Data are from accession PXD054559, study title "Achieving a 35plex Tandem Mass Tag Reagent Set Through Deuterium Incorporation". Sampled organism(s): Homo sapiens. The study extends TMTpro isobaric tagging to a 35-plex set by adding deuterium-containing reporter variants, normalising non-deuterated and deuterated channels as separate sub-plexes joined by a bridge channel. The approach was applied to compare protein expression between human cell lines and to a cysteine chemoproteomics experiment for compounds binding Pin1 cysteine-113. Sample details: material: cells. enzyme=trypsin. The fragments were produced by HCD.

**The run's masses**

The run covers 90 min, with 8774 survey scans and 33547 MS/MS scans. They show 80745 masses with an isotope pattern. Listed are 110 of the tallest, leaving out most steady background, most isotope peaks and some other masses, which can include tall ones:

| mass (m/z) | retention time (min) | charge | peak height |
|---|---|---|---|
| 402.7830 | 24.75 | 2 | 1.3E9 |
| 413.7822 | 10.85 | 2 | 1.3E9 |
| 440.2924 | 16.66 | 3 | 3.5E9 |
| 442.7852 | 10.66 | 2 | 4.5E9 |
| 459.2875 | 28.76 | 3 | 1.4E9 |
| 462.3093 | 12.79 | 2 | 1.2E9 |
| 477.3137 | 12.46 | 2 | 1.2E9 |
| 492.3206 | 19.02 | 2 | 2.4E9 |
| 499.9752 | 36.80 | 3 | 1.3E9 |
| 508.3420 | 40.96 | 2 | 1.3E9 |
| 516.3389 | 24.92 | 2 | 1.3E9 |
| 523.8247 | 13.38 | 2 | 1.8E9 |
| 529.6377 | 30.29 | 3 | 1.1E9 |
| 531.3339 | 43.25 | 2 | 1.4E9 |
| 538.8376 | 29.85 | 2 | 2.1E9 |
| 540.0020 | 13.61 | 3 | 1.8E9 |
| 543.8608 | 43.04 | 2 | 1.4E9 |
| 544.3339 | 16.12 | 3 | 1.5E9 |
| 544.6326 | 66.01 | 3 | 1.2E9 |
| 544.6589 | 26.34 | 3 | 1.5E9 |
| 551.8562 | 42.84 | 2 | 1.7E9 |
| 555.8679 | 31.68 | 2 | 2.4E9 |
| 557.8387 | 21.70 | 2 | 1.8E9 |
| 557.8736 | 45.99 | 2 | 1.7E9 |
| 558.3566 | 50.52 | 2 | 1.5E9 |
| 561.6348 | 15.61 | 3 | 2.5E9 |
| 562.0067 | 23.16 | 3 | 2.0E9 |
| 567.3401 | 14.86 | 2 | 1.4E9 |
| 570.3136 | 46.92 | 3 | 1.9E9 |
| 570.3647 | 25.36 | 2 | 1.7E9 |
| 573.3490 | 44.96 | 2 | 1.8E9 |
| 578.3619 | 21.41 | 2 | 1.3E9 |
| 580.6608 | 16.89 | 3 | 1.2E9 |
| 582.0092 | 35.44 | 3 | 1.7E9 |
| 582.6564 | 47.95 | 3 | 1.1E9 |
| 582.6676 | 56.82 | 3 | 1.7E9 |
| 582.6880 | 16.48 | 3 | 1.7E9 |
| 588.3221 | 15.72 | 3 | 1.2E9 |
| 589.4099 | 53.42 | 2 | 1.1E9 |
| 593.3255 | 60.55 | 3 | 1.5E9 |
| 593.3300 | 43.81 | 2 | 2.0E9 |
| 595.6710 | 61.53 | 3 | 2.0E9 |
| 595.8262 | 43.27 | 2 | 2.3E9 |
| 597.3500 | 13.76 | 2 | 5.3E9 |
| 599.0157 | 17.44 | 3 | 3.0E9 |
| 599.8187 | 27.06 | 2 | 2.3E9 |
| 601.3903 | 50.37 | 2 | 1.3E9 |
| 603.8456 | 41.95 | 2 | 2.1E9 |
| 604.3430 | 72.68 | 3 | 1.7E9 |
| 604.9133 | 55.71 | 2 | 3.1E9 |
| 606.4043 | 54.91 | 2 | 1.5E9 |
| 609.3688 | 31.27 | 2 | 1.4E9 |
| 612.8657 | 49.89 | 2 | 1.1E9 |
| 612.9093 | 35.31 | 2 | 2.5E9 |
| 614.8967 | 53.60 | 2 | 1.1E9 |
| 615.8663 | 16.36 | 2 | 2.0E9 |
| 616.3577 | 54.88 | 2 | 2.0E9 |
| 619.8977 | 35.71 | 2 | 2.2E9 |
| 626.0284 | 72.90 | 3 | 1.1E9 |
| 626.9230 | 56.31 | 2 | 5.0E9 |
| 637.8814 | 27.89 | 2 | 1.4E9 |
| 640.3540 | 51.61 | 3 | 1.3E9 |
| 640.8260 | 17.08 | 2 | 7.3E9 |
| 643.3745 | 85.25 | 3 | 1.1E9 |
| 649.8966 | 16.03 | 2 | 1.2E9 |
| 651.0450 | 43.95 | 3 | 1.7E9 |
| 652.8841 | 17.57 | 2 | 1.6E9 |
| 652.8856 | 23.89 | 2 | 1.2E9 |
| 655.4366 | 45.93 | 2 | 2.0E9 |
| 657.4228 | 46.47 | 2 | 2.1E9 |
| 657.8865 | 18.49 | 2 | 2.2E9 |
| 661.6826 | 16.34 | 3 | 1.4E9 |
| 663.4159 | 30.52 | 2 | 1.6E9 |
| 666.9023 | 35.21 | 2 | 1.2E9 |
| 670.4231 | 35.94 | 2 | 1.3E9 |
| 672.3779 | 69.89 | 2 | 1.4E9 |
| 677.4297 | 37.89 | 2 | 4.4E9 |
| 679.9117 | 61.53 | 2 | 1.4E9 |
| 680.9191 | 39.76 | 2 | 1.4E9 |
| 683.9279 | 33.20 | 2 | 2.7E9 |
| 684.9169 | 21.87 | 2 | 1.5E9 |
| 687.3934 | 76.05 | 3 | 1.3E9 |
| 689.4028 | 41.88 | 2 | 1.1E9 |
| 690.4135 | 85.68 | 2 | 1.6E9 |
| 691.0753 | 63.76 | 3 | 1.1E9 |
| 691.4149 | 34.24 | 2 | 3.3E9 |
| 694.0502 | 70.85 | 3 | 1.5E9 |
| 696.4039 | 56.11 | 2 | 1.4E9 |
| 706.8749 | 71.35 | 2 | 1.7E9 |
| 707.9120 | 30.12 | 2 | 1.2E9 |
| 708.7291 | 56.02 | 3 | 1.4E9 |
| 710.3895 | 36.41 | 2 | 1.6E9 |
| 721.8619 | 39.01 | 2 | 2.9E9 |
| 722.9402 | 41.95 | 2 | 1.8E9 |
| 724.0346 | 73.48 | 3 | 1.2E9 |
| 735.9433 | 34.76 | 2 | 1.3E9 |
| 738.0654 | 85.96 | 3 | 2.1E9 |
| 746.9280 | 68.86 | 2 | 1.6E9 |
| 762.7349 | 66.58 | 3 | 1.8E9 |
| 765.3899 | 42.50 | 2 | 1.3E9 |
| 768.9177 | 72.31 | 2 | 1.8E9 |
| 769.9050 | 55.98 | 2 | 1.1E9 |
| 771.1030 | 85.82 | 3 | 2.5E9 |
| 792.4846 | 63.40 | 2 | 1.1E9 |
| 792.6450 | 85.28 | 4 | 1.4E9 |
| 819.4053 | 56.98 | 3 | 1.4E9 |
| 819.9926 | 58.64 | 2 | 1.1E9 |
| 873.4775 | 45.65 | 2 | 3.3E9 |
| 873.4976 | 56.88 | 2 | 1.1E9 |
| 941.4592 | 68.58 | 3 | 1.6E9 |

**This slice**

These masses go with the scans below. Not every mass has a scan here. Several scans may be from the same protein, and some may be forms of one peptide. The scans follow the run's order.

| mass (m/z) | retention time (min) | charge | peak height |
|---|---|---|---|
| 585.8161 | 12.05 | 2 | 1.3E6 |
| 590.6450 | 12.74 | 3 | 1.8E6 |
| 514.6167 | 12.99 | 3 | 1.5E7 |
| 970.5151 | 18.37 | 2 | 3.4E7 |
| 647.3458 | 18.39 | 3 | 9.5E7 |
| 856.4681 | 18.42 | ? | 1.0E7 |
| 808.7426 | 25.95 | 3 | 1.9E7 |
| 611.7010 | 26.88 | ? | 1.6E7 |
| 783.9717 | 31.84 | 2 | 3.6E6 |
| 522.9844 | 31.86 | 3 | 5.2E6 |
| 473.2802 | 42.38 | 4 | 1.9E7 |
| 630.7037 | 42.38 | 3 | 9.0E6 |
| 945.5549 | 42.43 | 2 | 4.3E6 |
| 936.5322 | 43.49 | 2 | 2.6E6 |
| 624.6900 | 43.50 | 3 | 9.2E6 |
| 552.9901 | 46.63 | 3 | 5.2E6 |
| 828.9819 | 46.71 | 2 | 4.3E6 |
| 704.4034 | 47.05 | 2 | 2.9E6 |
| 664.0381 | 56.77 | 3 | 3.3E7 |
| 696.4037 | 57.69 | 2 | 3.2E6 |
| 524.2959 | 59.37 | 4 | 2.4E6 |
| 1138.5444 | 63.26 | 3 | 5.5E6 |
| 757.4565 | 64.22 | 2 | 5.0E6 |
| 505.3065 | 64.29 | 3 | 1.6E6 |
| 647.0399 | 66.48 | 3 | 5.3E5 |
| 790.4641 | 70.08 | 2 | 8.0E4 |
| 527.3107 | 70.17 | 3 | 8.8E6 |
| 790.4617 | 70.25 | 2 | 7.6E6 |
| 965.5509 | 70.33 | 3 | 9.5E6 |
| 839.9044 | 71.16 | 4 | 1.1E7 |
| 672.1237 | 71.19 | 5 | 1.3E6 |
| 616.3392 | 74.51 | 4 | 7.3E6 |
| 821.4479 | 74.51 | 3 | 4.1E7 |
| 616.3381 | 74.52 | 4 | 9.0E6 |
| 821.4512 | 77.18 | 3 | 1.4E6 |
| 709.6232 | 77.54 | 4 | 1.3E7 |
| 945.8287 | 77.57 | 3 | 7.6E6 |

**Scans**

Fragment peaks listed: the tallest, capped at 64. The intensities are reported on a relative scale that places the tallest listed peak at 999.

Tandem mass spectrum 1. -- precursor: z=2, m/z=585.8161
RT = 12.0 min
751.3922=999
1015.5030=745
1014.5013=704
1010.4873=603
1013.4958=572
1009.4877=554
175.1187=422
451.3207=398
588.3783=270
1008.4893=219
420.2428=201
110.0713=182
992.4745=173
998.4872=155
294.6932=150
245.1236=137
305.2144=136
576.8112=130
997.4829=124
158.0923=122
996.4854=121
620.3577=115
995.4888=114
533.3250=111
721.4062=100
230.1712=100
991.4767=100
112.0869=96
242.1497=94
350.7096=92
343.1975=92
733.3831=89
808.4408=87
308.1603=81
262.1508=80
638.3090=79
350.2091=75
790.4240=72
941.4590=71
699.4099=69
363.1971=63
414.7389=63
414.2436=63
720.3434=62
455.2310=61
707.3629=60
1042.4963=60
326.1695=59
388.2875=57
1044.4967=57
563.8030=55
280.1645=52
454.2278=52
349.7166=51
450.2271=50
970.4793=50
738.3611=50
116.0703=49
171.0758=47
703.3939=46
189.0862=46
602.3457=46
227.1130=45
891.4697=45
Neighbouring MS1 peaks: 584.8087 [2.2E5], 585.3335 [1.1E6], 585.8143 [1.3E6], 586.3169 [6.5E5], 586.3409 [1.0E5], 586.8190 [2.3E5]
Assigned peaks: 175.1187: y1 | 262.1508: y2 | 363.1971: y3 | 450.2271: y4 | 638.3090: y6 | 751.3922: y7 | 420.2428: b1 | 533.3250: b2 | 620.3577: b3 | 721.4062: b4 | 808.4408: b5 | 158.0923: y1-NH3 | 245.1236: y2-NH3 | 733.3831: y7-H2O | 602.3457: b3-H2O | 703.3939: b4-H2O | 790.4240: b5-H2O | 891.4697: b6-H2O | 576.8112: precursor-H2O^2+ | 112.0869: immonium R-NH3 | 305.2144: tag ion
Potential peptides:
* [TMTpro]-DLSTSTSR, 0.99

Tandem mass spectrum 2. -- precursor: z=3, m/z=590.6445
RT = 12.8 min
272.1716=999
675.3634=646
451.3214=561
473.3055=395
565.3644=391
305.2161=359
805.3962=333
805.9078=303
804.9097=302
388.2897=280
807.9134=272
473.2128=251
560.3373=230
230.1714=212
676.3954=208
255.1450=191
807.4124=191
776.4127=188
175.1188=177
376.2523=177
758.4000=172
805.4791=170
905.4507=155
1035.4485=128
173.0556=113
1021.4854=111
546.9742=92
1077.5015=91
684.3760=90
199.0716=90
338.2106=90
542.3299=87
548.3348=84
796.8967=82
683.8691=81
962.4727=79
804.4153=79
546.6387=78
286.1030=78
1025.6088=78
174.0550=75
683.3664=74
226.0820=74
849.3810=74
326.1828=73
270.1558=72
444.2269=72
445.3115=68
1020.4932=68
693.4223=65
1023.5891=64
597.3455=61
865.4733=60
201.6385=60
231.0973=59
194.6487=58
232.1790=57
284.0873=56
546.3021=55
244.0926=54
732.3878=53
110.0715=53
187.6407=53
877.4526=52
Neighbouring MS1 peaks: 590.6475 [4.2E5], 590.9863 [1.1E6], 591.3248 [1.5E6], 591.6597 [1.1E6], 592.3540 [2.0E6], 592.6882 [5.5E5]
Assigned peaks: 451.3214: y1 | 565.3644: y2 | 693.4223: y3 | 865.4733: y5 | 473.3055: b2 | 560.3373: b3 | 675.3634: b4 | 776.4127: b5 | 905.4507: b6 | 962.4727: b7 | 1077.5015: b8 | 548.3348: y2-NH3 | 676.3954: y3-NH3 | 542.3299: b3-H2O | 758.4000: b5-H2O | 445.3115: a2 | 305.2161: tag ion
Potential peptides:
* [TMTpro]-PASDTEGDQNK[TMTpro], 0.99

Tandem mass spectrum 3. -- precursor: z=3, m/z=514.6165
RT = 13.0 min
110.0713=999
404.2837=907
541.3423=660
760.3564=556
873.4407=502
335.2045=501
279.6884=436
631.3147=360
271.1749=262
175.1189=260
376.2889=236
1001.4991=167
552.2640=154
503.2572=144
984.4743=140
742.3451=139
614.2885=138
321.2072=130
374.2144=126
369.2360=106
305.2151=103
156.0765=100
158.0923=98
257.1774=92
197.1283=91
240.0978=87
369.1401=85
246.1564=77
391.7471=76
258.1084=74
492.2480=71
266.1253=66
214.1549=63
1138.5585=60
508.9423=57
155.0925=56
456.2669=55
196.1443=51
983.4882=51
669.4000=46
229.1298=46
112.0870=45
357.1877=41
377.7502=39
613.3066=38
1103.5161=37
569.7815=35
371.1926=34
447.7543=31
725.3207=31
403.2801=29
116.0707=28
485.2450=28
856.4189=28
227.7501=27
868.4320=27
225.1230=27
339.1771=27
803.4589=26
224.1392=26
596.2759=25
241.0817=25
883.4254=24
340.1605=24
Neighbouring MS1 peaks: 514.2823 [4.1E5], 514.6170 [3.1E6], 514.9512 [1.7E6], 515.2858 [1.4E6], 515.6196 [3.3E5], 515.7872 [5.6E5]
Assigned peaks: 175.1189: y1 | 246.1564: y2 | 374.2144: y3 | 503.2572: y4 | 631.3147: y5 | 760.3564: y6 | 873.4407: y7 | 1001.4991: y8 | 1138.5585: y9 | 569.7815: y9^2+ | 404.2837: b1 | 541.3423: b2 | 271.1749: b2^2+ | 669.4000: b3 | 335.2045: b3^2+ | 391.7471: b4^2+ | 456.2669: b5^2+ | 158.0923: y1-NH3 | 229.1298: y2-NH3 | 357.1877: y3-NH3 | 485.2450: y4-H2O | 613.3066: y5-H2O | 614.2885: y5-NH3 | 742.3451: y6-H2O | 856.4189: y7-NH3 | 983.4882: y8-H2O | 984.4743: y8-NH3 | 492.2480: y8-H2O^2+ | 447.7543: b5-NH3^2+ | 376.2889: a1 | 508.9423: precursor-NH3^3+ | 240.0978: internal EQ-H2O | 258.1084: internal EQ | 266.1253: internal HQ | 371.1926: internal QLE | 110.0713: immonium H | 112.0870: immonium R-NH3 | 305.2151: tag ion
Potential peptides:
* [TMTpro]-VHQLEQEQAR, 0.99

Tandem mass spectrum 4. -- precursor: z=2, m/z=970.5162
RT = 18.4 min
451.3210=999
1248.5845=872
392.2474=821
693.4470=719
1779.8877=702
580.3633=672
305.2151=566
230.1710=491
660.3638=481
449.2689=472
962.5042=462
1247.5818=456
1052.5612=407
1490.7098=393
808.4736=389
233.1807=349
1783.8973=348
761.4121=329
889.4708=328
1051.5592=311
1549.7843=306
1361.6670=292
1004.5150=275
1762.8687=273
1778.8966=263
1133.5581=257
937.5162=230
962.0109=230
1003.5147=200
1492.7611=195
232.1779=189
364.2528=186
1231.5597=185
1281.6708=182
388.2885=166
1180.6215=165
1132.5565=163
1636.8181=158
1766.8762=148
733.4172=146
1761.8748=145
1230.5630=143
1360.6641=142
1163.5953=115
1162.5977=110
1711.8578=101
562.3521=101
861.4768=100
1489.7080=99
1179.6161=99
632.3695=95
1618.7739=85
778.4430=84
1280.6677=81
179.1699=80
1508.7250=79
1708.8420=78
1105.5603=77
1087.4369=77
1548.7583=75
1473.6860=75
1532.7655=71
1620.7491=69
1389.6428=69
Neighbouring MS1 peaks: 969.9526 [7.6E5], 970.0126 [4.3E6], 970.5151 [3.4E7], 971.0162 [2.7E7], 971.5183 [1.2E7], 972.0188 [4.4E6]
Assigned peaks: 451.3210: y1 | 580.3633: y2 | 693.4470: y3 | 808.4736: y4 | 937.5162: y5 | 1051.5592: y6 | 1179.6161: y7 | 1280.6677: y8 | 392.2474: b1 | 449.2689: b2 | 660.3638: b4 | 761.4121: b5 | 889.4708: b6 | 1003.5147: b7 | 1132.5565: b8 | 1247.5818: b9 | 1360.6641: b10 | 1489.7080: b11 | 562.3521: y2-H2O | 1162.5977: y7-NH3 | 1230.5630: b9-NH3 | 364.2528: a1 | 632.3695: a4 | 733.4172: a5 | 861.4768: a6 | 962.0109: precursor-NH3^2+ | 305.2151: tag ion | 962.5042: precursor-NH3^2+ isotope | 1052.5612: y6 isotope | 1163.5953: y7-NH3 isotope | 1231.5597: b9-NH3 isotope
Potential peptides:
* [TMTpro]-SGPNTQNEDIEK[TMTpro], 0.99

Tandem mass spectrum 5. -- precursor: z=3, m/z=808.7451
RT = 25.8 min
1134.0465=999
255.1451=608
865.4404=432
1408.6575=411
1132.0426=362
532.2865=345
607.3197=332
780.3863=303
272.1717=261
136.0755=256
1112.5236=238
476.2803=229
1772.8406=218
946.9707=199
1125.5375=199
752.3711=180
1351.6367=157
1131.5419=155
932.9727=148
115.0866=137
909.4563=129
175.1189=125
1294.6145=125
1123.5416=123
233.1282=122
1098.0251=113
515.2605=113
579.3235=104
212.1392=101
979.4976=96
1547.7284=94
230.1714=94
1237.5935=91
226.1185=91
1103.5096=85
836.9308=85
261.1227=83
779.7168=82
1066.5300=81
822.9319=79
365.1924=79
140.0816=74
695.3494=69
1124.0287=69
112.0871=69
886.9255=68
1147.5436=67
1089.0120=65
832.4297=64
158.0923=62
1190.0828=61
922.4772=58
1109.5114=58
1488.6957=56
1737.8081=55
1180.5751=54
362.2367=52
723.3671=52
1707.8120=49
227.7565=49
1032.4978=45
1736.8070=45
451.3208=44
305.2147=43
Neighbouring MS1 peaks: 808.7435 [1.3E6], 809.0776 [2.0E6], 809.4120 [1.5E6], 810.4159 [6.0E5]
Assigned peaks: 175.1189: y1 | 272.1717: y2 | 532.2865: y4 | 695.3494: y5 | 752.3711: y6 | 922.4772: y8 | 979.4976: y9 | 1066.5300: y10 | 1123.5416: y11 | 1180.5751: y12 | 1237.5935: y13 | 1294.6145: y14 | 1351.6367: y15 | 1408.6575: y16 | 909.4563: y19^2+ | 362.2367: b1 | 476.2803: b2 | 607.3197: b3 | 832.4297: b5 | 723.3671: b13^2+ | 780.3863: b15^2+ | 836.9308: b16^2+ | 946.9707: b18^2+ | 158.0923: y1-NH3 | 255.1451: y2-NH3 | 515.2605: y4-NH3 | 579.3235: a3 | 226.1185: internal PQ | 233.1282: internal YP-CO | 261.1227: internal YP | 112.0871: immonium R-NH3 | 136.0755: immonium Y | 305.2147: tag ion
Potential peptides:
* [TMTpro]-GNMPQR[Dimethyl]GGGGGGSGGIGYPYPR, 0.90

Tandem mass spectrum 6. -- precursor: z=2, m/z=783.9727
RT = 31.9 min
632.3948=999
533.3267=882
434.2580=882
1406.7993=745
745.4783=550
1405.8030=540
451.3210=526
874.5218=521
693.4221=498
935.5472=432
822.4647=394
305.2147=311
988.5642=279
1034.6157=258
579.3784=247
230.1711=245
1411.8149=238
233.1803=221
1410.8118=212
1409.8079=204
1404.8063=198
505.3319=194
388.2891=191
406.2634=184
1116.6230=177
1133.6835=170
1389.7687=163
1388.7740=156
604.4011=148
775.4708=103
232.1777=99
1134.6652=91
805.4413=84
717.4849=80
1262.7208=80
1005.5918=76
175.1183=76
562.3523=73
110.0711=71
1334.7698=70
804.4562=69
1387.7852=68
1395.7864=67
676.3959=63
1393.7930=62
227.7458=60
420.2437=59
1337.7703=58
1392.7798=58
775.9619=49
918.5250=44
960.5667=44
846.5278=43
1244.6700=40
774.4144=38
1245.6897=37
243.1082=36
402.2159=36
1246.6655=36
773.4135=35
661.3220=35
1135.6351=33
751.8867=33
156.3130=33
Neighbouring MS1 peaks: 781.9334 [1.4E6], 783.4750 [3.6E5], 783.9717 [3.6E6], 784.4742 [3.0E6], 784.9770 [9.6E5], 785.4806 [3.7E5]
Assigned peaks: 451.3210: y1 | 579.3784: y2 | 693.4221: y3 | 822.4647: y4 | 935.5472: y5 | 1034.6157: y6 | 1133.6835: y7 | 434.2580: b1 | 533.3267: b2 | 632.3948: b3 | 745.4783: b4 | 874.5218: b5 | 988.5642: b6 | 1116.6230: b7 | 562.3523: y2-NH3 | 676.3959: y3-NH3 | 804.4562: y4-H2O | 805.4413: y4-NH3 | 918.5250: y5-NH3 | 406.2634: a1 | 505.3319: a2 | 604.4011: a3 | 717.4849: a4 | 846.5278: a5 | 960.5667: a6 | 243.1082: internal NQ | 305.2147: tag ion
Potential peptides:
* [TMTpro]-EVVLENQK[TMTpro], 0.99

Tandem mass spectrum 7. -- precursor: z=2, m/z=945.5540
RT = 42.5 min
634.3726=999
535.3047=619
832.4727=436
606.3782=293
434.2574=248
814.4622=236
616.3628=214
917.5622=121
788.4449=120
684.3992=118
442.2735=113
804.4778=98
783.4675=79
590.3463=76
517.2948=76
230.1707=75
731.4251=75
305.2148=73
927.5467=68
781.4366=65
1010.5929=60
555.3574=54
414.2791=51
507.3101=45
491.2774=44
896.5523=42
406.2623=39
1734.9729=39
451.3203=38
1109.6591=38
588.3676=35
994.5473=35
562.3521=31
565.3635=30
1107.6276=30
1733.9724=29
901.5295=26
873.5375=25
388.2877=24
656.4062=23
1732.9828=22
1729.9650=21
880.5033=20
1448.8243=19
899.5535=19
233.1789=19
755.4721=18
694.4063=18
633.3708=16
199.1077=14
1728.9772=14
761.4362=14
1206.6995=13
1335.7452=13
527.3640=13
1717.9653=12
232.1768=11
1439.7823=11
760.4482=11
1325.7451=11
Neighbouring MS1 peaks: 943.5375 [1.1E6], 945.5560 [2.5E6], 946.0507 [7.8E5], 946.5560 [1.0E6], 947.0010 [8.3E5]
Assigned peaks: 451.3203: y1 | 565.3635: y2 | 694.4063: y3 | 781.4366: y4 | 880.5033: y5 | 994.5473: y6 | 1107.6276: y7 | 1206.6995: y8 | 1335.7452: y9 | 1448.8243: y10 | 442.2735: b1 | 555.3574: b2 | 684.3992: b3 | 783.4675: b4 | 896.5523: b5 | 1010.5929: b6 | 1109.6591: b7 | 1325.7451: b9 | 1439.7823: b10 | 414.2791: a1 | 527.3640: a2 | 656.4062: a3 | 755.4721: a4 | 305.2148: tag ion
Potential peptides:
* [TMTpro]-HLEVLNVSENK[TMTpro], 0.99

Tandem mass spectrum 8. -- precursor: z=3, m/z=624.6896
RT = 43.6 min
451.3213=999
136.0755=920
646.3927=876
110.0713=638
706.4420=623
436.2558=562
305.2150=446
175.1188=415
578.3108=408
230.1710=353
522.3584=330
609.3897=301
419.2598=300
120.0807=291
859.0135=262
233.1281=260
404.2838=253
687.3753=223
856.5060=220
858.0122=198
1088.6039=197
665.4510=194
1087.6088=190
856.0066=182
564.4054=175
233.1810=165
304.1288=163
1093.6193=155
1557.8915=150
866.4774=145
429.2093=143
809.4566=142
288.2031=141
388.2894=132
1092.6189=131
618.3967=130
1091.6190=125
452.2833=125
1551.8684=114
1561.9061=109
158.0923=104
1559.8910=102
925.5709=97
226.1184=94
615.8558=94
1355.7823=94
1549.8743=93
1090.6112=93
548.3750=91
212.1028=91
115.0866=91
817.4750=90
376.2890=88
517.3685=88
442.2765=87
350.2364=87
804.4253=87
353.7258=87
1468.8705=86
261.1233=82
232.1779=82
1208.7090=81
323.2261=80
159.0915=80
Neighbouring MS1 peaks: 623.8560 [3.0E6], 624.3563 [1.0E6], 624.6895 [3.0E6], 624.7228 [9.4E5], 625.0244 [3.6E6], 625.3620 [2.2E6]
Assigned peaks: 451.3213: y1 | 522.3584: y2 | 609.3897: y3 | 706.4420: y4 | 353.7258: y4^2+ | 436.2558: b1 | 646.3927: b3 | 809.4566: b4 | 866.4774: b5 | 817.4750: y5-NH3 | 618.3967: a3 | 136.0755: immonium Y | 305.2150: tag ion
Potential peptides:
* [TMTpro]-MPIYGTAQPSAK[TMTpro], 0.99

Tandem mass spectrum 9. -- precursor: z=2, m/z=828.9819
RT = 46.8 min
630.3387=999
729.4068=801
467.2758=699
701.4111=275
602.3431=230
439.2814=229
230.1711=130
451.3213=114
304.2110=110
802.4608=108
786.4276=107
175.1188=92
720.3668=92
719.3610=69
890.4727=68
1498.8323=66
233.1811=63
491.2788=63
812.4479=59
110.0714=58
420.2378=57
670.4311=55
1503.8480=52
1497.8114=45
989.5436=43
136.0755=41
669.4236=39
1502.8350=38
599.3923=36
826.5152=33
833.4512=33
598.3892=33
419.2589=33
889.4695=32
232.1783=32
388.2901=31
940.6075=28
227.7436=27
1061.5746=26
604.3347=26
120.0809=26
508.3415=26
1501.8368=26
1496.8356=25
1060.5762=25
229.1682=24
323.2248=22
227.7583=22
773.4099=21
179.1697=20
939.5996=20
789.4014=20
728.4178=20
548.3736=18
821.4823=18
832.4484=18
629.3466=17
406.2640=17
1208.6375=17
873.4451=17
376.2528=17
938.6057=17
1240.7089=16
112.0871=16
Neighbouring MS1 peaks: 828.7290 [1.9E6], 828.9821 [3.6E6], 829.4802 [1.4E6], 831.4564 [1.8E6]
Assigned peaks: 451.3213: y1 | 598.3892: y2 | 669.4236: y3 | 938.6057: y6 | 419.2589: b1 | 604.3347: b3 | 719.3610: b4 | 832.4484: b5 | 889.4695: b6 | 120.0809: immonium F
Potential peptides:
* [TMTpro]-NGQDLGVAFK[TMTpro], 0.90

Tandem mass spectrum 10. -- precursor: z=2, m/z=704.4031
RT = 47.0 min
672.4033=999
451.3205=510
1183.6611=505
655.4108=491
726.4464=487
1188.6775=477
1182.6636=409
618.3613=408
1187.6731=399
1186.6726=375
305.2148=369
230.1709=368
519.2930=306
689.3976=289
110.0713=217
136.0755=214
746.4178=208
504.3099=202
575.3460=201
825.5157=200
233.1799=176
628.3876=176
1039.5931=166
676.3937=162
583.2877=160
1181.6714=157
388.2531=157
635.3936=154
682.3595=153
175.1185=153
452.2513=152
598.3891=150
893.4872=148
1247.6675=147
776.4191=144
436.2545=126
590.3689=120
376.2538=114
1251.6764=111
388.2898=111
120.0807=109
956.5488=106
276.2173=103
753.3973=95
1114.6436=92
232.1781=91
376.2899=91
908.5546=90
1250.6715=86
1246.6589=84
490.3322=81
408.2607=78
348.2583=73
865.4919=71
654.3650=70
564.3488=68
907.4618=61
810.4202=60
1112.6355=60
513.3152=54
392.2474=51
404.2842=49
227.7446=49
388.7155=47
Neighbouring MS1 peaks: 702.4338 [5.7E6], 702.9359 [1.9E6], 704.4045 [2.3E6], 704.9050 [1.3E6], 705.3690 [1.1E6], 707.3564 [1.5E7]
Assigned peaks: 451.3205: y1 | 598.3891: y2 | 655.4108: y3 | 726.4464: y4 | 825.5157: y5 | 956.5488: y6 | 452.2513: b1 | 583.2877: b2 | 682.3595: b3 | 753.3973: b4 | 810.4202: b5 | 519.2930: b2-CH4SO | 618.3613: b3-CH4SO | 689.3976: b4-CH4SO | 746.4178: b5-CH4SO | 893.4872: b6-CH4SO | 654.3650: a3 | 672.4033: precursor-CH4SO^2+ | 120.0807: immonium F | 305.2148: tag ion
Potential peptides:
* [TMTpro]-M[Oxidation]MVAGFK[TMTpro], 0.90
* [TMTpro]-MM[Oxidation]VAGFK[TMTpro], 0.05
The doubt is over which residue is modified.

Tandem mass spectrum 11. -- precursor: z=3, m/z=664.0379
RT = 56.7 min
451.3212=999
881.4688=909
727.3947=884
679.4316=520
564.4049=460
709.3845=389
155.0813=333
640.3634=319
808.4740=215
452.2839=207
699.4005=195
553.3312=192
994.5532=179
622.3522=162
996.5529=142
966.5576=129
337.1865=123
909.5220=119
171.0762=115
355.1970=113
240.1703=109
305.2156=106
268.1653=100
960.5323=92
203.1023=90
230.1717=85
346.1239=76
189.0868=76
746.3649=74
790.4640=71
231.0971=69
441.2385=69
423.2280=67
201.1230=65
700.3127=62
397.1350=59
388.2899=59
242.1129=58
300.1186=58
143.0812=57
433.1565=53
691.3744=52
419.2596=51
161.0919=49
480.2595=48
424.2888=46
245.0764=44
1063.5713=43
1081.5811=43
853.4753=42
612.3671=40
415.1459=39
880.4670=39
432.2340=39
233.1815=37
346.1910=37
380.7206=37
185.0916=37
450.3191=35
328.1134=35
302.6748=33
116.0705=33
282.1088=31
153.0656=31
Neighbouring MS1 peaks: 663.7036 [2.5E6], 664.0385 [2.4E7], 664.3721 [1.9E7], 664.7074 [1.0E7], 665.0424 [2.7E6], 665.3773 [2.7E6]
Assigned peaks: 451.3212: y1 | 564.4049: y2 | 679.4316: y3 | 808.4740: y4 | 909.5220: y5 | 996.5529: y6 | 452.2839: b1 | 553.3312: b2 | 640.3634: b3 | 727.3947: b4 | 881.4688: b6 | 994.5532: b7 | 1081.5811: b8 | 790.4640: y4-H2O | 622.3522: b3-H2O | 709.3845: b4-H2O | 1063.5713: b8-H2O | 424.2888: a1 | 612.3671: a3 | 699.4005: a4 | 853.4753: a6 | 966.5576: a7 | 155.0813: internal PG | 161.0919: internal TS-CO | 171.0762: internal TS-H2O | 185.0916: internal SP | 189.0868: internal TS | 201.1230: internal LS | 203.1023: internal TE-CO | 231.0971: internal TE | 242.1129: internal SPG | 245.0764: internal ED | 268.1653: internal PGL | 328.1134: internal TED-H2O | 346.1239: internal TED | 355.1970: internal SPGL | 433.1565: internal STED | 305.2156: tag ion
Potential peptides:
* [TMTpro]-FTSSPGLSTEDLK[TMTpro], 0.99

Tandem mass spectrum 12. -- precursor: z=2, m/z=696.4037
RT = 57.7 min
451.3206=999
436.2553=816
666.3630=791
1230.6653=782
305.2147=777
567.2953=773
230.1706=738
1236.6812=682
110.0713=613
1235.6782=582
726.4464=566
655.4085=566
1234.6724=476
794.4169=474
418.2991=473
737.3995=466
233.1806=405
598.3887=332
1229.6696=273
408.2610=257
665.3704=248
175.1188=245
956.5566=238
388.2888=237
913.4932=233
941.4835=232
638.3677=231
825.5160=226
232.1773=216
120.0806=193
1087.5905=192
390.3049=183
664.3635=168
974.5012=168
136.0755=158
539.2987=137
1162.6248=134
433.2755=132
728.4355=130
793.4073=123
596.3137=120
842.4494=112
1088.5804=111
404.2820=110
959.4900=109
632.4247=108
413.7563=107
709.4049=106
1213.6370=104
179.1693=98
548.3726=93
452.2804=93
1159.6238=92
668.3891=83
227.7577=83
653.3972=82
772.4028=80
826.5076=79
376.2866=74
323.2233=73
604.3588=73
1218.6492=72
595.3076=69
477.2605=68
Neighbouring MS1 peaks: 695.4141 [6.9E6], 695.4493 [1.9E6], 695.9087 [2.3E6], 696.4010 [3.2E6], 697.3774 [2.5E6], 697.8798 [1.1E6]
Compared with scan 10, this peptide measures about 16.00 Da lighter. The peaks in common include scan 10's y1, y2, y3, y4, y5 and y6. Shifted by that mass: scan 10's b1 to 436.2553, b2 to 567.2953, b3 to 666.3630, b4 to 737.3995, b5 to 794.4169.
Assigned peaks: 451.3206: y1 | 598.3887: y2 | 655.4085: y3 | 726.4464: y4 | 825.5160: y5 | 956.5566: y6 | 436.2553: b1 | 567.2953: b2 | 666.3630: b3 | 737.3995: b4 | 794.4169: b5 | 941.4835: b6 | 408.2610: a1 | 539.2987: a2 | 638.3677: a3 | 709.4049: a4 | 913.4932: a6 | 120.0806: immonium F | 305.2147: tag ion
Potential peptides:
* [TMTpro]-MMVAGFK[TMTpro], 0.99

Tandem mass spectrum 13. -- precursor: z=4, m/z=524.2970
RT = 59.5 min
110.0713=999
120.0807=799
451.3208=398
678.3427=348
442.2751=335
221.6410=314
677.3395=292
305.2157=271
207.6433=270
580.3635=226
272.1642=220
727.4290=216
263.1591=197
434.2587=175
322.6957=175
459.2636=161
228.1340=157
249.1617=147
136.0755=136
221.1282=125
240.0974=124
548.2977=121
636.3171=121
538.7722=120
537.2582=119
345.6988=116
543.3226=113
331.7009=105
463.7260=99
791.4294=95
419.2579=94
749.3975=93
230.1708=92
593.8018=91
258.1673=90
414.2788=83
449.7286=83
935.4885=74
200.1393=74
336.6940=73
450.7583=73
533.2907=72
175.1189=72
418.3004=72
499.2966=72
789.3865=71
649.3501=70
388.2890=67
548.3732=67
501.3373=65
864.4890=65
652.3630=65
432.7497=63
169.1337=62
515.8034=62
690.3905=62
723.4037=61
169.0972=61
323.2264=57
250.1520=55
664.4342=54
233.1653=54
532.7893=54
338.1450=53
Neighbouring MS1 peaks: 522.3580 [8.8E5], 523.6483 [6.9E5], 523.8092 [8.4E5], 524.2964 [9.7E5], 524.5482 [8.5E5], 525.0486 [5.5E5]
Assigned peaks: 451.3208: y1 | 580.3635: y2 | 727.4290: y3 | 864.4890: y4 | 432.7497: y4^2+ | 532.7893: y6^2+ | 442.2751: b1 | 221.6410: b1^2+ | 543.3226: b2 | 272.1642: b2^2+ | 690.3905: b3 | 345.6988: b3^2+ | 459.2636: b5^2+ | 515.8034: b6^2+ | 263.1591: b2-H2O^2+ | 336.6940: b3-H2O^2+ | 749.3975: b10-NH3^2+ | 414.2788: a1 | 200.1393: internal LN-CO | 228.1340: internal LN | 338.1450: internal AEH | 110.0713: immonium H | 120.0807: immonium F | 305.2157: tag ion
Potential peptides:
* [TMTpro]-HTFLNIAEHFEK[TMTpro], 0.99

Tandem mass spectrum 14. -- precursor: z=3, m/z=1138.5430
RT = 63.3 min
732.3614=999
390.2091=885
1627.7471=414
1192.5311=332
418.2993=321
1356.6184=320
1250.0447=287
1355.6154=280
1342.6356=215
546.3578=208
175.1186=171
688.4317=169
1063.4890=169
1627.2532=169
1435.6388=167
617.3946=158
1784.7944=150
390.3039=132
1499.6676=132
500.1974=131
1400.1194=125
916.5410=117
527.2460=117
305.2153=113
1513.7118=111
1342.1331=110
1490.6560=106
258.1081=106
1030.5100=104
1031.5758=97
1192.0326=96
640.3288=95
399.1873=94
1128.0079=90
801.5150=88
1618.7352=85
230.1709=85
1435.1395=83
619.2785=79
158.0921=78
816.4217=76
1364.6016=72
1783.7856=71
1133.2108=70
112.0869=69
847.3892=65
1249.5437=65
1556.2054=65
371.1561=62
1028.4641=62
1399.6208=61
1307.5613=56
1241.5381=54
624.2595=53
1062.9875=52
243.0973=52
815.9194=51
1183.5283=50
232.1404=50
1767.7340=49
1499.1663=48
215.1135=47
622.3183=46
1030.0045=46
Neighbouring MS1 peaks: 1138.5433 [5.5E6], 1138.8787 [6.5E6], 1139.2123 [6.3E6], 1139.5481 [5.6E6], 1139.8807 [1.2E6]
Assigned peaks: 175.1186: y1 | 232.1404: y2 | 390.2091: y4 | 619.2785: y7 | 732.3614: y8 | 847.3892: y9 | 1355.6154: y15 | 1783.7856: y19 | 1062.9875: y23^2+ | 1192.0326: y25^2+ | 1249.5437: y26^2+ | 418.2993: b1 | 546.3578: b2 | 617.3946: b3 | 688.4317: b4 | 801.5150: b5 | 916.5410: b6 | 1031.5758: b7 | 815.9194: b13^2+ | 1030.0045: b17^2+ | 158.0921: y1-NH3 | 215.1135: y2-NH3 | 1183.5283: y13-H2O | 1241.5381: y14-NH3 | 390.3039: a1 | 258.1081: internal EAG | 112.0869: immonium R-NH3 | 305.2153: tag ion | 816.4217: b13^2+ isotope | 1030.5100: b17^2+ isotope | 1356.6184: y15 isotope | 1784.7944: y19 isotope
Potential peptides:
* [TMTpro]-LQAALDDEEAGGRPAMEPGN[Ammonia-loss]GSLDLGGDSAGR, 0.70

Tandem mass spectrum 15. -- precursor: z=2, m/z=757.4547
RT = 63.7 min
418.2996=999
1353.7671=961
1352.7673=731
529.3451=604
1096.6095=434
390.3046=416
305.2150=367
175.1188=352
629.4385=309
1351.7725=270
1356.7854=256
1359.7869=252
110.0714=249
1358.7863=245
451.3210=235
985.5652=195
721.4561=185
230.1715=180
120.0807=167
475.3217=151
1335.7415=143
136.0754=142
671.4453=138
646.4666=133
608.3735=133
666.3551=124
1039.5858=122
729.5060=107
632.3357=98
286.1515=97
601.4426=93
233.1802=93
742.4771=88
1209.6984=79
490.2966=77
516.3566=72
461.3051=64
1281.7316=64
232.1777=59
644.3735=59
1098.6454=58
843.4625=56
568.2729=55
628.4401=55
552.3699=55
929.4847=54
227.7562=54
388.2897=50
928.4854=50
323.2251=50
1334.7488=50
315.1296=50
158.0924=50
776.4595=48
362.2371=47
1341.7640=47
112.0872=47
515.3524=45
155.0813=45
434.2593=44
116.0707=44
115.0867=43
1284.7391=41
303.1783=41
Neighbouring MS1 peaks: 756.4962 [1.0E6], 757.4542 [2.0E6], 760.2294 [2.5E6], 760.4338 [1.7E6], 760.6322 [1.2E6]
Assigned peaks: 175.1188: y1 | 303.1783: y2 | 529.3451: y4 | 644.3735: y5 | 843.4625: y7 | 1039.5858: y9 | 1096.6095: y10 | 418.2996: b1 | 475.3217: b2 | 671.4453: b4 | 742.4771: b5 | 985.5652: b7 | 1098.6454: b8 | 158.0924: y1-NH3 | 286.1515: y2-NH3 | 390.3046: a1 | 315.1296: internal AQD | 112.0872: immonium R-NH3 | 305.2150: tag ion
Potential peptides:
* [TMTpro]-IGPVAQDLLQR, 0.99

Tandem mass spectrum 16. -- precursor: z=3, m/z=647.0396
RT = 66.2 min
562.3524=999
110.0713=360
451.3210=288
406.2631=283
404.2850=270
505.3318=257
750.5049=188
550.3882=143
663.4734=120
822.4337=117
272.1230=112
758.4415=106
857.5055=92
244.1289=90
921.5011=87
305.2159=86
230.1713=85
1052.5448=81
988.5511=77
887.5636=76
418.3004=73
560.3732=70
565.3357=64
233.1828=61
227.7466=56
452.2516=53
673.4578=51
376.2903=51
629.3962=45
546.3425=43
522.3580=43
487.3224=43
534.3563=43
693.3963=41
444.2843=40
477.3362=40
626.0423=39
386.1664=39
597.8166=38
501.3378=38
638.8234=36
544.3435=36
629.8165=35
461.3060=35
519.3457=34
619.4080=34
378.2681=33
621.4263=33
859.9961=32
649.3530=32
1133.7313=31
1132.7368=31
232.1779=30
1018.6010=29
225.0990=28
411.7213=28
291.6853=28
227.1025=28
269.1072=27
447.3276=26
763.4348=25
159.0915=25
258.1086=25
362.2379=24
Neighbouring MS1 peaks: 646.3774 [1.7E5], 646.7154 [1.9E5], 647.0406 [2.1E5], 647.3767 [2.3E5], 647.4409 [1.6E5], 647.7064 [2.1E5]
Assigned peaks: 451.3210: y1 | 550.3882: y2 | 663.4734: y3 | 750.5049: y4 | 887.5636: y5 | 444.2843: y5^2+ | 1018.6010: y6 | 452.2516: b1 | 565.3357: b2 | 693.3963: b3 | 822.4337: b4 | 921.5011: b5 | 1052.5448: b6 | 638.8234: b8^2+ | 501.3378: b2-CH4SO | 629.3962: b3-CH4SO | 758.4415: b4-CH4SO | 857.5055: b5-CH4SO | 988.5511: b6-CH4SO | 629.8165: b8-H2O^2+ | 110.0713: immonium H | 305.2159: tag ion
Potential peptides:
* [TMTpro]-M[Oxidation]IQEVMHSLVK[TMTpro], 0.99

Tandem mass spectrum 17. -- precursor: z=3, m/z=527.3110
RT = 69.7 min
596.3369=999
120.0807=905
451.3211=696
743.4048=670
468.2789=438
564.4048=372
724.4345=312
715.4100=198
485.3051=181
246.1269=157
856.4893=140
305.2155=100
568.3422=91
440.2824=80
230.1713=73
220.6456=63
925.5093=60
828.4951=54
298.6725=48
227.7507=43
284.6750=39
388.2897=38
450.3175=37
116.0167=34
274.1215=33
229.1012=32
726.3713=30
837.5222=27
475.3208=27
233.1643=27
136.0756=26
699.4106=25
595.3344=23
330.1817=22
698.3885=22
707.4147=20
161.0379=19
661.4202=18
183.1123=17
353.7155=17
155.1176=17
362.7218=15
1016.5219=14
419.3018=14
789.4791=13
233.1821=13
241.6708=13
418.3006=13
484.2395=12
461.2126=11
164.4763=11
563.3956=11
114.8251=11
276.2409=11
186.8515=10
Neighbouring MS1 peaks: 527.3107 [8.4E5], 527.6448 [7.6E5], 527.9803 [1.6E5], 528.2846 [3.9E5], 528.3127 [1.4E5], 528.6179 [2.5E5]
Assigned peaks: 451.3211: y1 | 564.4048: y2 | 724.4345: y3 | 362.7218: y3^2+ | 837.5222: y4 | 468.2789: b1 | 596.3369: b2 | 743.4048: b3 | 856.4893: b4 | 1016.5219: b5 | 707.4147: y3-NH3 | 440.2824: a1 | 568.3422: a2 | 715.4100: a3 | 828.4951: a4 | 246.1269: internal LC[Carbamidomethyl]-CO | 274.1215: internal LC[Carbamidomethyl] | 120.0807: immonium F | 136.0756: immonium Y | 305.2155: tag ion
Potential peptides:
* [TMTpro]-YQFLC[Carbamidomethyl]LK[TMTpro], 0.99

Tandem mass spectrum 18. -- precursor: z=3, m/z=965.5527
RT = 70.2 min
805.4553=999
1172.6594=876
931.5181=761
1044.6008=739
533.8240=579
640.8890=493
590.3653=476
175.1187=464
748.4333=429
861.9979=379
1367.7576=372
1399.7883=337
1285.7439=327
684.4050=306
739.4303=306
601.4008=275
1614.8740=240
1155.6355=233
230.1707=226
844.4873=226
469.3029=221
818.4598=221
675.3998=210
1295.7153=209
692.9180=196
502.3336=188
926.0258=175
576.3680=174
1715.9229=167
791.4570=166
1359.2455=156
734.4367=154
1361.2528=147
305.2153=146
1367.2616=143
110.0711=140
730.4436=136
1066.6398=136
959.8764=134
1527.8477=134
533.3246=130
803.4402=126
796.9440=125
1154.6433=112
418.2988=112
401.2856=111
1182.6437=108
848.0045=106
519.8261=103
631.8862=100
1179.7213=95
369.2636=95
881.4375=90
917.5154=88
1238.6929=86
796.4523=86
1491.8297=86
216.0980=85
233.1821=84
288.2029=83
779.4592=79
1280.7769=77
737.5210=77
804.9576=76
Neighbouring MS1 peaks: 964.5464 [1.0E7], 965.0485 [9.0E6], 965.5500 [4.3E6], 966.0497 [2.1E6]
Assigned peaks: 175.1187: y1 | 288.2029: y2 | 401.2856: y3 | 502.3336: y4 | 601.4008: y5 | 730.4436: y6 | 844.4873: y7 | 931.5181: y8 | 1044.6008: y9 | 1172.6594: y10 | 1285.7439: y11 | 1399.7883: y12 | 1527.8477: y13 | 1614.8740: y14 | 1715.9229: y15 | 737.5210: b1 | 369.2636: b1^2+ | 469.3029: b3^2+ | 1066.6398: b4 | 533.8240: b4^2+ | 1179.7213: b5 | 590.3653: b5^2+ | 1280.7769: b6 | 640.8890: b6^2+ | 684.4050: b7^2+ | 748.4333: b8^2+ | 805.4553: b9^2+ | 861.9979: b10^2+ | 926.0258: b11^2+ | 1154.6433: y10-H2O | 1155.6355: y10-NH3 | 631.8862: b6-H2O^2+ | 675.3998: b7-H2O^2+ | 739.4303: b8-H2O^2+ | 796.4523: b9-H2O^2+ | 796.9440: b9-NH3^2+ | 917.5154: b11-NH3^2+ | 1295.7153: b18-NH3^2+ | 959.8764: precursor-NH3^3+ | 216.0980: internal SQ | 305.2153: tag ion
Potential peptides:
* [TMTpro]-K[TMTpro]AEELTSQNIQLSNEVTLLR, 0.99

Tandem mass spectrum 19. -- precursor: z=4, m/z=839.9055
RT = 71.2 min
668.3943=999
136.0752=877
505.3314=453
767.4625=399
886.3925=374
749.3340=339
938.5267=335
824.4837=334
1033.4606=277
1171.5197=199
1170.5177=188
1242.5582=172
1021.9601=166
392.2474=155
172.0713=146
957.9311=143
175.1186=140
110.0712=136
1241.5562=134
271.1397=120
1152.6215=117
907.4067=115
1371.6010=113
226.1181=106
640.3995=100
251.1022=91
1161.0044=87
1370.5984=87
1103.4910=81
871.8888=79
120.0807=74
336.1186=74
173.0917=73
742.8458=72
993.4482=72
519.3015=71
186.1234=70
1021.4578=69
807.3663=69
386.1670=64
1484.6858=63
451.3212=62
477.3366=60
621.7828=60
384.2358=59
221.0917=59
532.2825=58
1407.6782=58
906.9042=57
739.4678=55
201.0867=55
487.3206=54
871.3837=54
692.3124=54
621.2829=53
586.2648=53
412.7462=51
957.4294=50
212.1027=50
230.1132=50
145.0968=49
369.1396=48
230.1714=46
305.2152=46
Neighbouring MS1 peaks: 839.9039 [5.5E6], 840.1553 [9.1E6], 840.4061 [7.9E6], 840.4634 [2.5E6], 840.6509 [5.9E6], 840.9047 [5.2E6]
Assigned peaks: 175.1186: y1 | 532.2825: y5 | 692.3124: y6 | 749.3340: y7 | 886.3925: y8 | 1033.4606: y9 | 1170.5177: y10 | 1241.5562: y11 | 621.2829: y11^2+ | 1370.5984: y12 | 871.3837: y15^2+ | 906.9042: y16^2+ | 957.4294: y17^2+ | 1021.4578: y19^2+ | 392.2474: b1 | 505.3314: b2 | 668.3943: b3 | 767.4625: b4 | 824.4837: b5 | 938.5267: b6 | 1152.6215: b8 | 487.3206: b2-H2O | 477.3366: a2 | 640.3995: a3 | 739.4678: a4 | 145.0968: internal AT-CO | 172.0713: internal GN | 173.0917: internal AT | 201.0867: internal AE | 212.1027: internal GAT-H2O | 221.0917: internal YG | 230.1132: internal GAT | 271.1397: internal VGN | 336.1186: internal DYG | 386.1670: internal GNVD | 110.0712: immonium H | 120.0807: immonium F | 136.0752: immonium Y | 305.2152: tag ion | 621.7828: y11^2+ isotope | 871.8888: y15^2+ isotope | 907.4067: y16^2+ isotope | 1021.9601: y19^2+ isotope | 1171.5197: y10 isotope | 1242.5582: y11 isotope | 1371.6010: y12 isotope
Potential peptides:
* [TMTpro]-SIYVGNVDYGATAEELEAHFHGC[Carbamidomethyl]GSVNR, 0.99

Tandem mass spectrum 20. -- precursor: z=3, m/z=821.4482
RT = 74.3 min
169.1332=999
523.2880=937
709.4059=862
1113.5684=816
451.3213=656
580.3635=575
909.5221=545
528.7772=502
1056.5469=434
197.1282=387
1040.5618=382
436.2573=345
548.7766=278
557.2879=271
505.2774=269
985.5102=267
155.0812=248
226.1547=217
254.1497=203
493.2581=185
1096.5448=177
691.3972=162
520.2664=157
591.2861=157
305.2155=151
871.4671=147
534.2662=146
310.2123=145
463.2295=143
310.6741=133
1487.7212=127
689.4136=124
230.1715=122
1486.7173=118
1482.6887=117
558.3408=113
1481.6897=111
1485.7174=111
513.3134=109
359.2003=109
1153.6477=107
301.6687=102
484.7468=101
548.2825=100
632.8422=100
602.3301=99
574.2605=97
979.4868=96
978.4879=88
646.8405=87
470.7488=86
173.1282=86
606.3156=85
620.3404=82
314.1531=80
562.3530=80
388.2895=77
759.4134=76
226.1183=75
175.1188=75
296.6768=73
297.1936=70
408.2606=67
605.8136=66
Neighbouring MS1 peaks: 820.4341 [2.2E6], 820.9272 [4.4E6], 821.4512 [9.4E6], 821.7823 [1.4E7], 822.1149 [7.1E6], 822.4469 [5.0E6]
Assigned peaks: 451.3213: y1 | 580.3635: y2 | 709.4059: y3 | 909.5221: y5 | 1040.5618: y6 | 1153.6477: y7 | 436.2573: b1 | 523.2880: b2 | 620.3404: b3 | 871.4671: b6 | 985.5102: b7 | 1056.5469: b8 | 1113.5684: b9 | 562.3530: y2-H2O | 691.3972: y3-H2O | 505.2774: b2-H2O | 602.3301: b3-H2O | 1096.5448: b9-NH3 | 408.2606: a1 | 155.0812: internal PG | 169.1332: internal PV-CO | 197.1282: internal PV | 226.1183: internal AGP | 254.1497: internal GPV | 310.2123: internal PVI | 463.2295: internal PPPGN | 534.2662: internal PPPGNA | 305.2155: tag ion
Potential peptides:
* [TMTpro]-MSPPPGNAGPVIMSIEEK[TMTpro], 0.99

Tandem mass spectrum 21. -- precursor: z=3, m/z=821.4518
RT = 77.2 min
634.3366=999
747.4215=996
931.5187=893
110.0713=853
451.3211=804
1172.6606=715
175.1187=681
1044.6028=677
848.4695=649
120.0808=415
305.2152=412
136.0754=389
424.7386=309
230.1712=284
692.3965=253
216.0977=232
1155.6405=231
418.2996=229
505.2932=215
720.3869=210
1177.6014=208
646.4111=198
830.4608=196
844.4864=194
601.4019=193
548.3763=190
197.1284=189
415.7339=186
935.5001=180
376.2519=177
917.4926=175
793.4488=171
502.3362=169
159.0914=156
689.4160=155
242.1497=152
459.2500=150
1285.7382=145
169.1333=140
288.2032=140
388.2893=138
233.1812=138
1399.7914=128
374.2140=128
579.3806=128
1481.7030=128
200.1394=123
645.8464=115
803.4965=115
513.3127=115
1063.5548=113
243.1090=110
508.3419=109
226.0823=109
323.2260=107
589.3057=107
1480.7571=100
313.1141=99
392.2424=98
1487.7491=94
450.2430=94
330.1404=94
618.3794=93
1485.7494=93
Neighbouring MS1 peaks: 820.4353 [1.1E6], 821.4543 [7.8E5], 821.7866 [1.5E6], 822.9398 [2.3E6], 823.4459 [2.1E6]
Compared with scan 18, this peptide measures about 432.30 Da lighter. Recurring here: that scan's y4, y5, y7, y8, y9, y10, y11 and y12. Moved by the same mass: that scan's b4 to 634.3366 (b3 here), b5 to 747.4215 (b4 here), b6 to 848.4695 (b5 here).
Assigned peaks: 175.1187: y1 | 288.2032: y2 | 502.3362: y4 | 601.4019: y5 | 844.4864: y7 | 931.5187: y8 | 1044.6028: y9 | 1172.6606: y10 | 1285.7382: y11 | 1399.7914: y12 | 376.2519: b1 | 505.2932: b2 | 634.3366: b3 | 747.4215: b4 | 848.4695: b5 | 935.5001: b6 | 1063.5548: b7 | 1177.6014: b8 | 1155.6405: y10-NH3 | 830.4608: b5-H2O | 917.4926: b6-H2O | 216.0977: internal SQ | 242.1497: internal IQ | 243.1090: internal QN | 330.1404: internal SQN | 305.2152: tag ion
Potential peptides:
* [TMTpro]-AEELTSQNIQLSNEVTLLR, 0.99

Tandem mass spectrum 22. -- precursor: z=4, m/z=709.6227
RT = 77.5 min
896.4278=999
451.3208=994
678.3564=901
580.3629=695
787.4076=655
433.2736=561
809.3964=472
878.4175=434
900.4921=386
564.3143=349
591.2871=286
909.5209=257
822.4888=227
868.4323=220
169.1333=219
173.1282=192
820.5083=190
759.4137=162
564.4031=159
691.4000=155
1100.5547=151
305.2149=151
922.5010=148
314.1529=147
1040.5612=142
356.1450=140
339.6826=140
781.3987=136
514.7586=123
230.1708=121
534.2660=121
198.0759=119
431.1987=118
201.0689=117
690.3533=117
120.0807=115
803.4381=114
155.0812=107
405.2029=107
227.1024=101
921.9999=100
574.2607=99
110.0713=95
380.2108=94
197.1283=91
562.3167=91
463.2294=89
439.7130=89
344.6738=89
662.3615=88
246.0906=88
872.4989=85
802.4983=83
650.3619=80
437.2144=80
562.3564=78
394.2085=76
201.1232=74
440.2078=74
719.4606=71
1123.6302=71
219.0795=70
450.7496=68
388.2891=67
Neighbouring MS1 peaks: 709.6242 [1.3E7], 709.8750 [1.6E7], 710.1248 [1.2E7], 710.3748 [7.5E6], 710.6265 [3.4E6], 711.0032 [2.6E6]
Relative to scan 20, the neutral mass is about 373.14 Da heavier. The peaks in common include that scan's y1, y2, y5 and y6. Moved by the same mass: that scan's b1 to 809.3964 (b4 here), b2 to 896.4278 (b5 here).
Assigned peaks: 451.3208: y1 | 580.3629: y2 | 822.4888: y4 | 909.5209: y5 | 1040.5612: y6 | 921.9999: y15^2+ | 433.2736: b1 | 564.3143: b2 | 678.3564: b3 | 809.3964: b4 | 896.4278: b5 | 562.3564: y2-H2O | 691.4000: y3-H2O | 878.4175: b5-H2O | 650.3619: a3 | 781.3987: a4 | 868.4323: a5 | 155.0812: internal PG | 169.1333: internal PV-CO | 173.1282: internal SI-CO | 197.1283: internal PV | 201.0689: internal MS-H2O | 201.1232: internal SI | 219.0795: internal MS | 246.0906: internal MN | 437.2144: internal PPGNA | 463.2294: internal PPPGN | 534.2660: internal PPPGNA | 305.2149: tag ion | 922.5010: y15^2+ isotope
Potential peptides:
* [TMTpro]-QMNMSPPPGNAGPVIMSIEEK[TMTpro], 0.99

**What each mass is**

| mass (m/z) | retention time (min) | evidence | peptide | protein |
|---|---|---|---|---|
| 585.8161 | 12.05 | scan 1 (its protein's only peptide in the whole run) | [TMTpro]-DLSTSTSR | ZC3H7A (rests on one peptide) |
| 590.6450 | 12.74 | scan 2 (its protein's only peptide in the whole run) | [TMTpro]-PASDTEGDQNK[TMTpro] | PCDH7 (rests on one peptide) |
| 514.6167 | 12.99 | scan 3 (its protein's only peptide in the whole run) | [TMTpro]-VHQLEQEQAR | BSDC1 (rests on one peptide) |
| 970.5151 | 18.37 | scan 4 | [TMTpro]-SGPNTQNEDIEK[TMTpro] | BMS1 |
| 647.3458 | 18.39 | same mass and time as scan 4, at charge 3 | [TMTpro]-SGPNTQNEDIEK[TMTpro] | BMS1 |
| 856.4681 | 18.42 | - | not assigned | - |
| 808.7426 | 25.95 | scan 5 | [TMTpro]-GNMPQR[Dimethyl]GGGGGGSGGIGYPYPR | HNRNPU |
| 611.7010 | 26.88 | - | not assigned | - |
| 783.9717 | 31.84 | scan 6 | [TMTpro]-EVVLENQK[TMTpro] | PALD1 |
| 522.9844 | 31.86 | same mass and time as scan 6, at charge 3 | [TMTpro]-EVVLENQK[TMTpro] | PALD1 |
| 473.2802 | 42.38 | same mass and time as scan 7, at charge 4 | [TMTpro]-HLEVLNVSENK[TMTpro] | TBCE |
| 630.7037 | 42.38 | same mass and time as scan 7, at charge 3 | [TMTpro]-HLEVLNVSENK[TMTpro] | TBCE |
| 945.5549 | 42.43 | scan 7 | [TMTpro]-HLEVLNVSENK[TMTpro] | TBCE |
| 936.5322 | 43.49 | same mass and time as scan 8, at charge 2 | [TMTpro]-MPIYGTAQPSAK[TMTpro] | PALD1 |
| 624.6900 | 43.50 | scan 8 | [TMTpro]-MPIYGTAQPSAK[TMTpro] | PALD1 |
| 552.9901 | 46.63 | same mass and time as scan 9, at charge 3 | [TMTpro]-NGQDLGVAFK[TMTpro] | HNRNPU |
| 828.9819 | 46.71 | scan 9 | [TMTpro]-NGQDLGVAFK[TMTpro] | HNRNPU |
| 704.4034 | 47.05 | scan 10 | [TMTpro]-M[Oxidation]MVAGFK[TMTpro] (site uncertain) | HNRNPU |
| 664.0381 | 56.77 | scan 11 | [TMTpro]-FTSSPGLSTEDLK[TMTpro] | CASK |
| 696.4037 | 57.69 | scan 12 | [TMTpro]-MMVAGFK[TMTpro] | HNRNPU |
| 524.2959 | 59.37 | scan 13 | [TMTpro]-HTFLNIAEHFEK[TMTpro] | EXOC2 |
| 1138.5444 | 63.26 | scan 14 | [TMTpro]-LQAALDDEEAGGRPAMEPGN[Ammonia-loss]GSLDLGGDSAGR (uncertain) | HNRNPU, if the peptide is right |
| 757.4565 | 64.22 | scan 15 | [TMTpro]-IGPVAQDLLQR | RPS6KA4 |
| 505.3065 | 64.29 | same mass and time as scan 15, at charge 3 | [TMTpro]-IGPVAQDLLQR | RPS6KA4 |
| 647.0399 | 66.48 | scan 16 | [TMTpro]-M[Oxidation]IQEVMHSLVK[TMTpro] | EXOC2 |
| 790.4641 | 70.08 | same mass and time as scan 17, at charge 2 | [TMTpro]-YQFLC[Carbamidomethyl]LK[TMTpro] | TBCE |
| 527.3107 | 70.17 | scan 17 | [TMTpro]-YQFLC[Carbamidomethyl]LK[TMTpro] | TBCE |
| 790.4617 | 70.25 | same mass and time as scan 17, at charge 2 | [TMTpro]-YQFLC[Carbamidomethyl]LK[TMTpro] | TBCE |
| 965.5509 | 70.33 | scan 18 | [TMTpro]-K[TMTpro]AEELTSQNIQLSNEVTLLR | ATF7 |
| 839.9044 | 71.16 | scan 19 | [TMTpro]-SIYVGNVDYGATAEELEAHFHGC[Carbamidomethyl]GSVNR | PABPN1 (or a close relative) |
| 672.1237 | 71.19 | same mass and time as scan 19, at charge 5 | [TMTpro]-SIYVGNVDYGATAEELEAHFHGC[Carbamidomethyl]GSVNR | PABPN1 (or a close relative) |
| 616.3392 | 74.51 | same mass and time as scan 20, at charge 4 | [TMTpro]-MSPPPGNAGPVIMSIEEK[TMTpro] | PABPN1 (or a close relative) |
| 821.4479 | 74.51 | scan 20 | [TMTpro]-MSPPPGNAGPVIMSIEEK[TMTpro] | PABPN1 (or a close relative) |
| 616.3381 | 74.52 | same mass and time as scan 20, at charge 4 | [TMTpro]-MSPPPGNAGPVIMSIEEK[TMTpro] | PABPN1 (or a close relative) |
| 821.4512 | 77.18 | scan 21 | [TMTpro]-AEELTSQNIQLSNEVTLLR | ATF7 |
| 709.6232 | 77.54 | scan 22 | [TMTpro]-QMNMSPPPGNAGPVIMSIEEK[TMTpro] | PABPN1 (or a close relative) |
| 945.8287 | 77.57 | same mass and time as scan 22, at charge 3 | [TMTpro]-QMNMSPPPGNAGPVIMSIEEK[TMTpro] | PABPN1 (or a close relative) |

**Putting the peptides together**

- Scans 5, 9, 10 and 12: 3 peptides of Heterogeneous nuclear ribonucleoprotein U (HNRNPU, Q00839). These scans cover residues 424-433, 537-543 and 734-755 of its 825 residues. Scan 14 may belong here too.
- Scans 6 and 8: 2 peptides of Paladin (PALD1, Q9ULE6). These scans cover residues 390-397 and 512-523 of its 856 residues.
- Scans 7 and 17: 2 peptides of Tubulin-specific chaperone E (TBCE, Q15813). These scans cover residues 180-190 and 418-424 of its 527 residues.
- Scans 13 and 16: 2 peptides of Exocyst complex component 2 (EXOC2, Q96KP1). These scans cover residues 505-515 and 724-735 of its 924 residues.
- Scans 18 and 21: 2 peptides of Cyclic AMP-dependent transcription factor ATF-7 (ATF7, P17544). These scans cover residues 363-382 of its 483 residues.
- Scans 19, 20 and 22: 3 peptides of Polyadenylate-binding protein 2 (PABPN1, Q86U42). These scans cover residues 146-166 and 173-200 of its 306 residues. Each could also come from a close relative.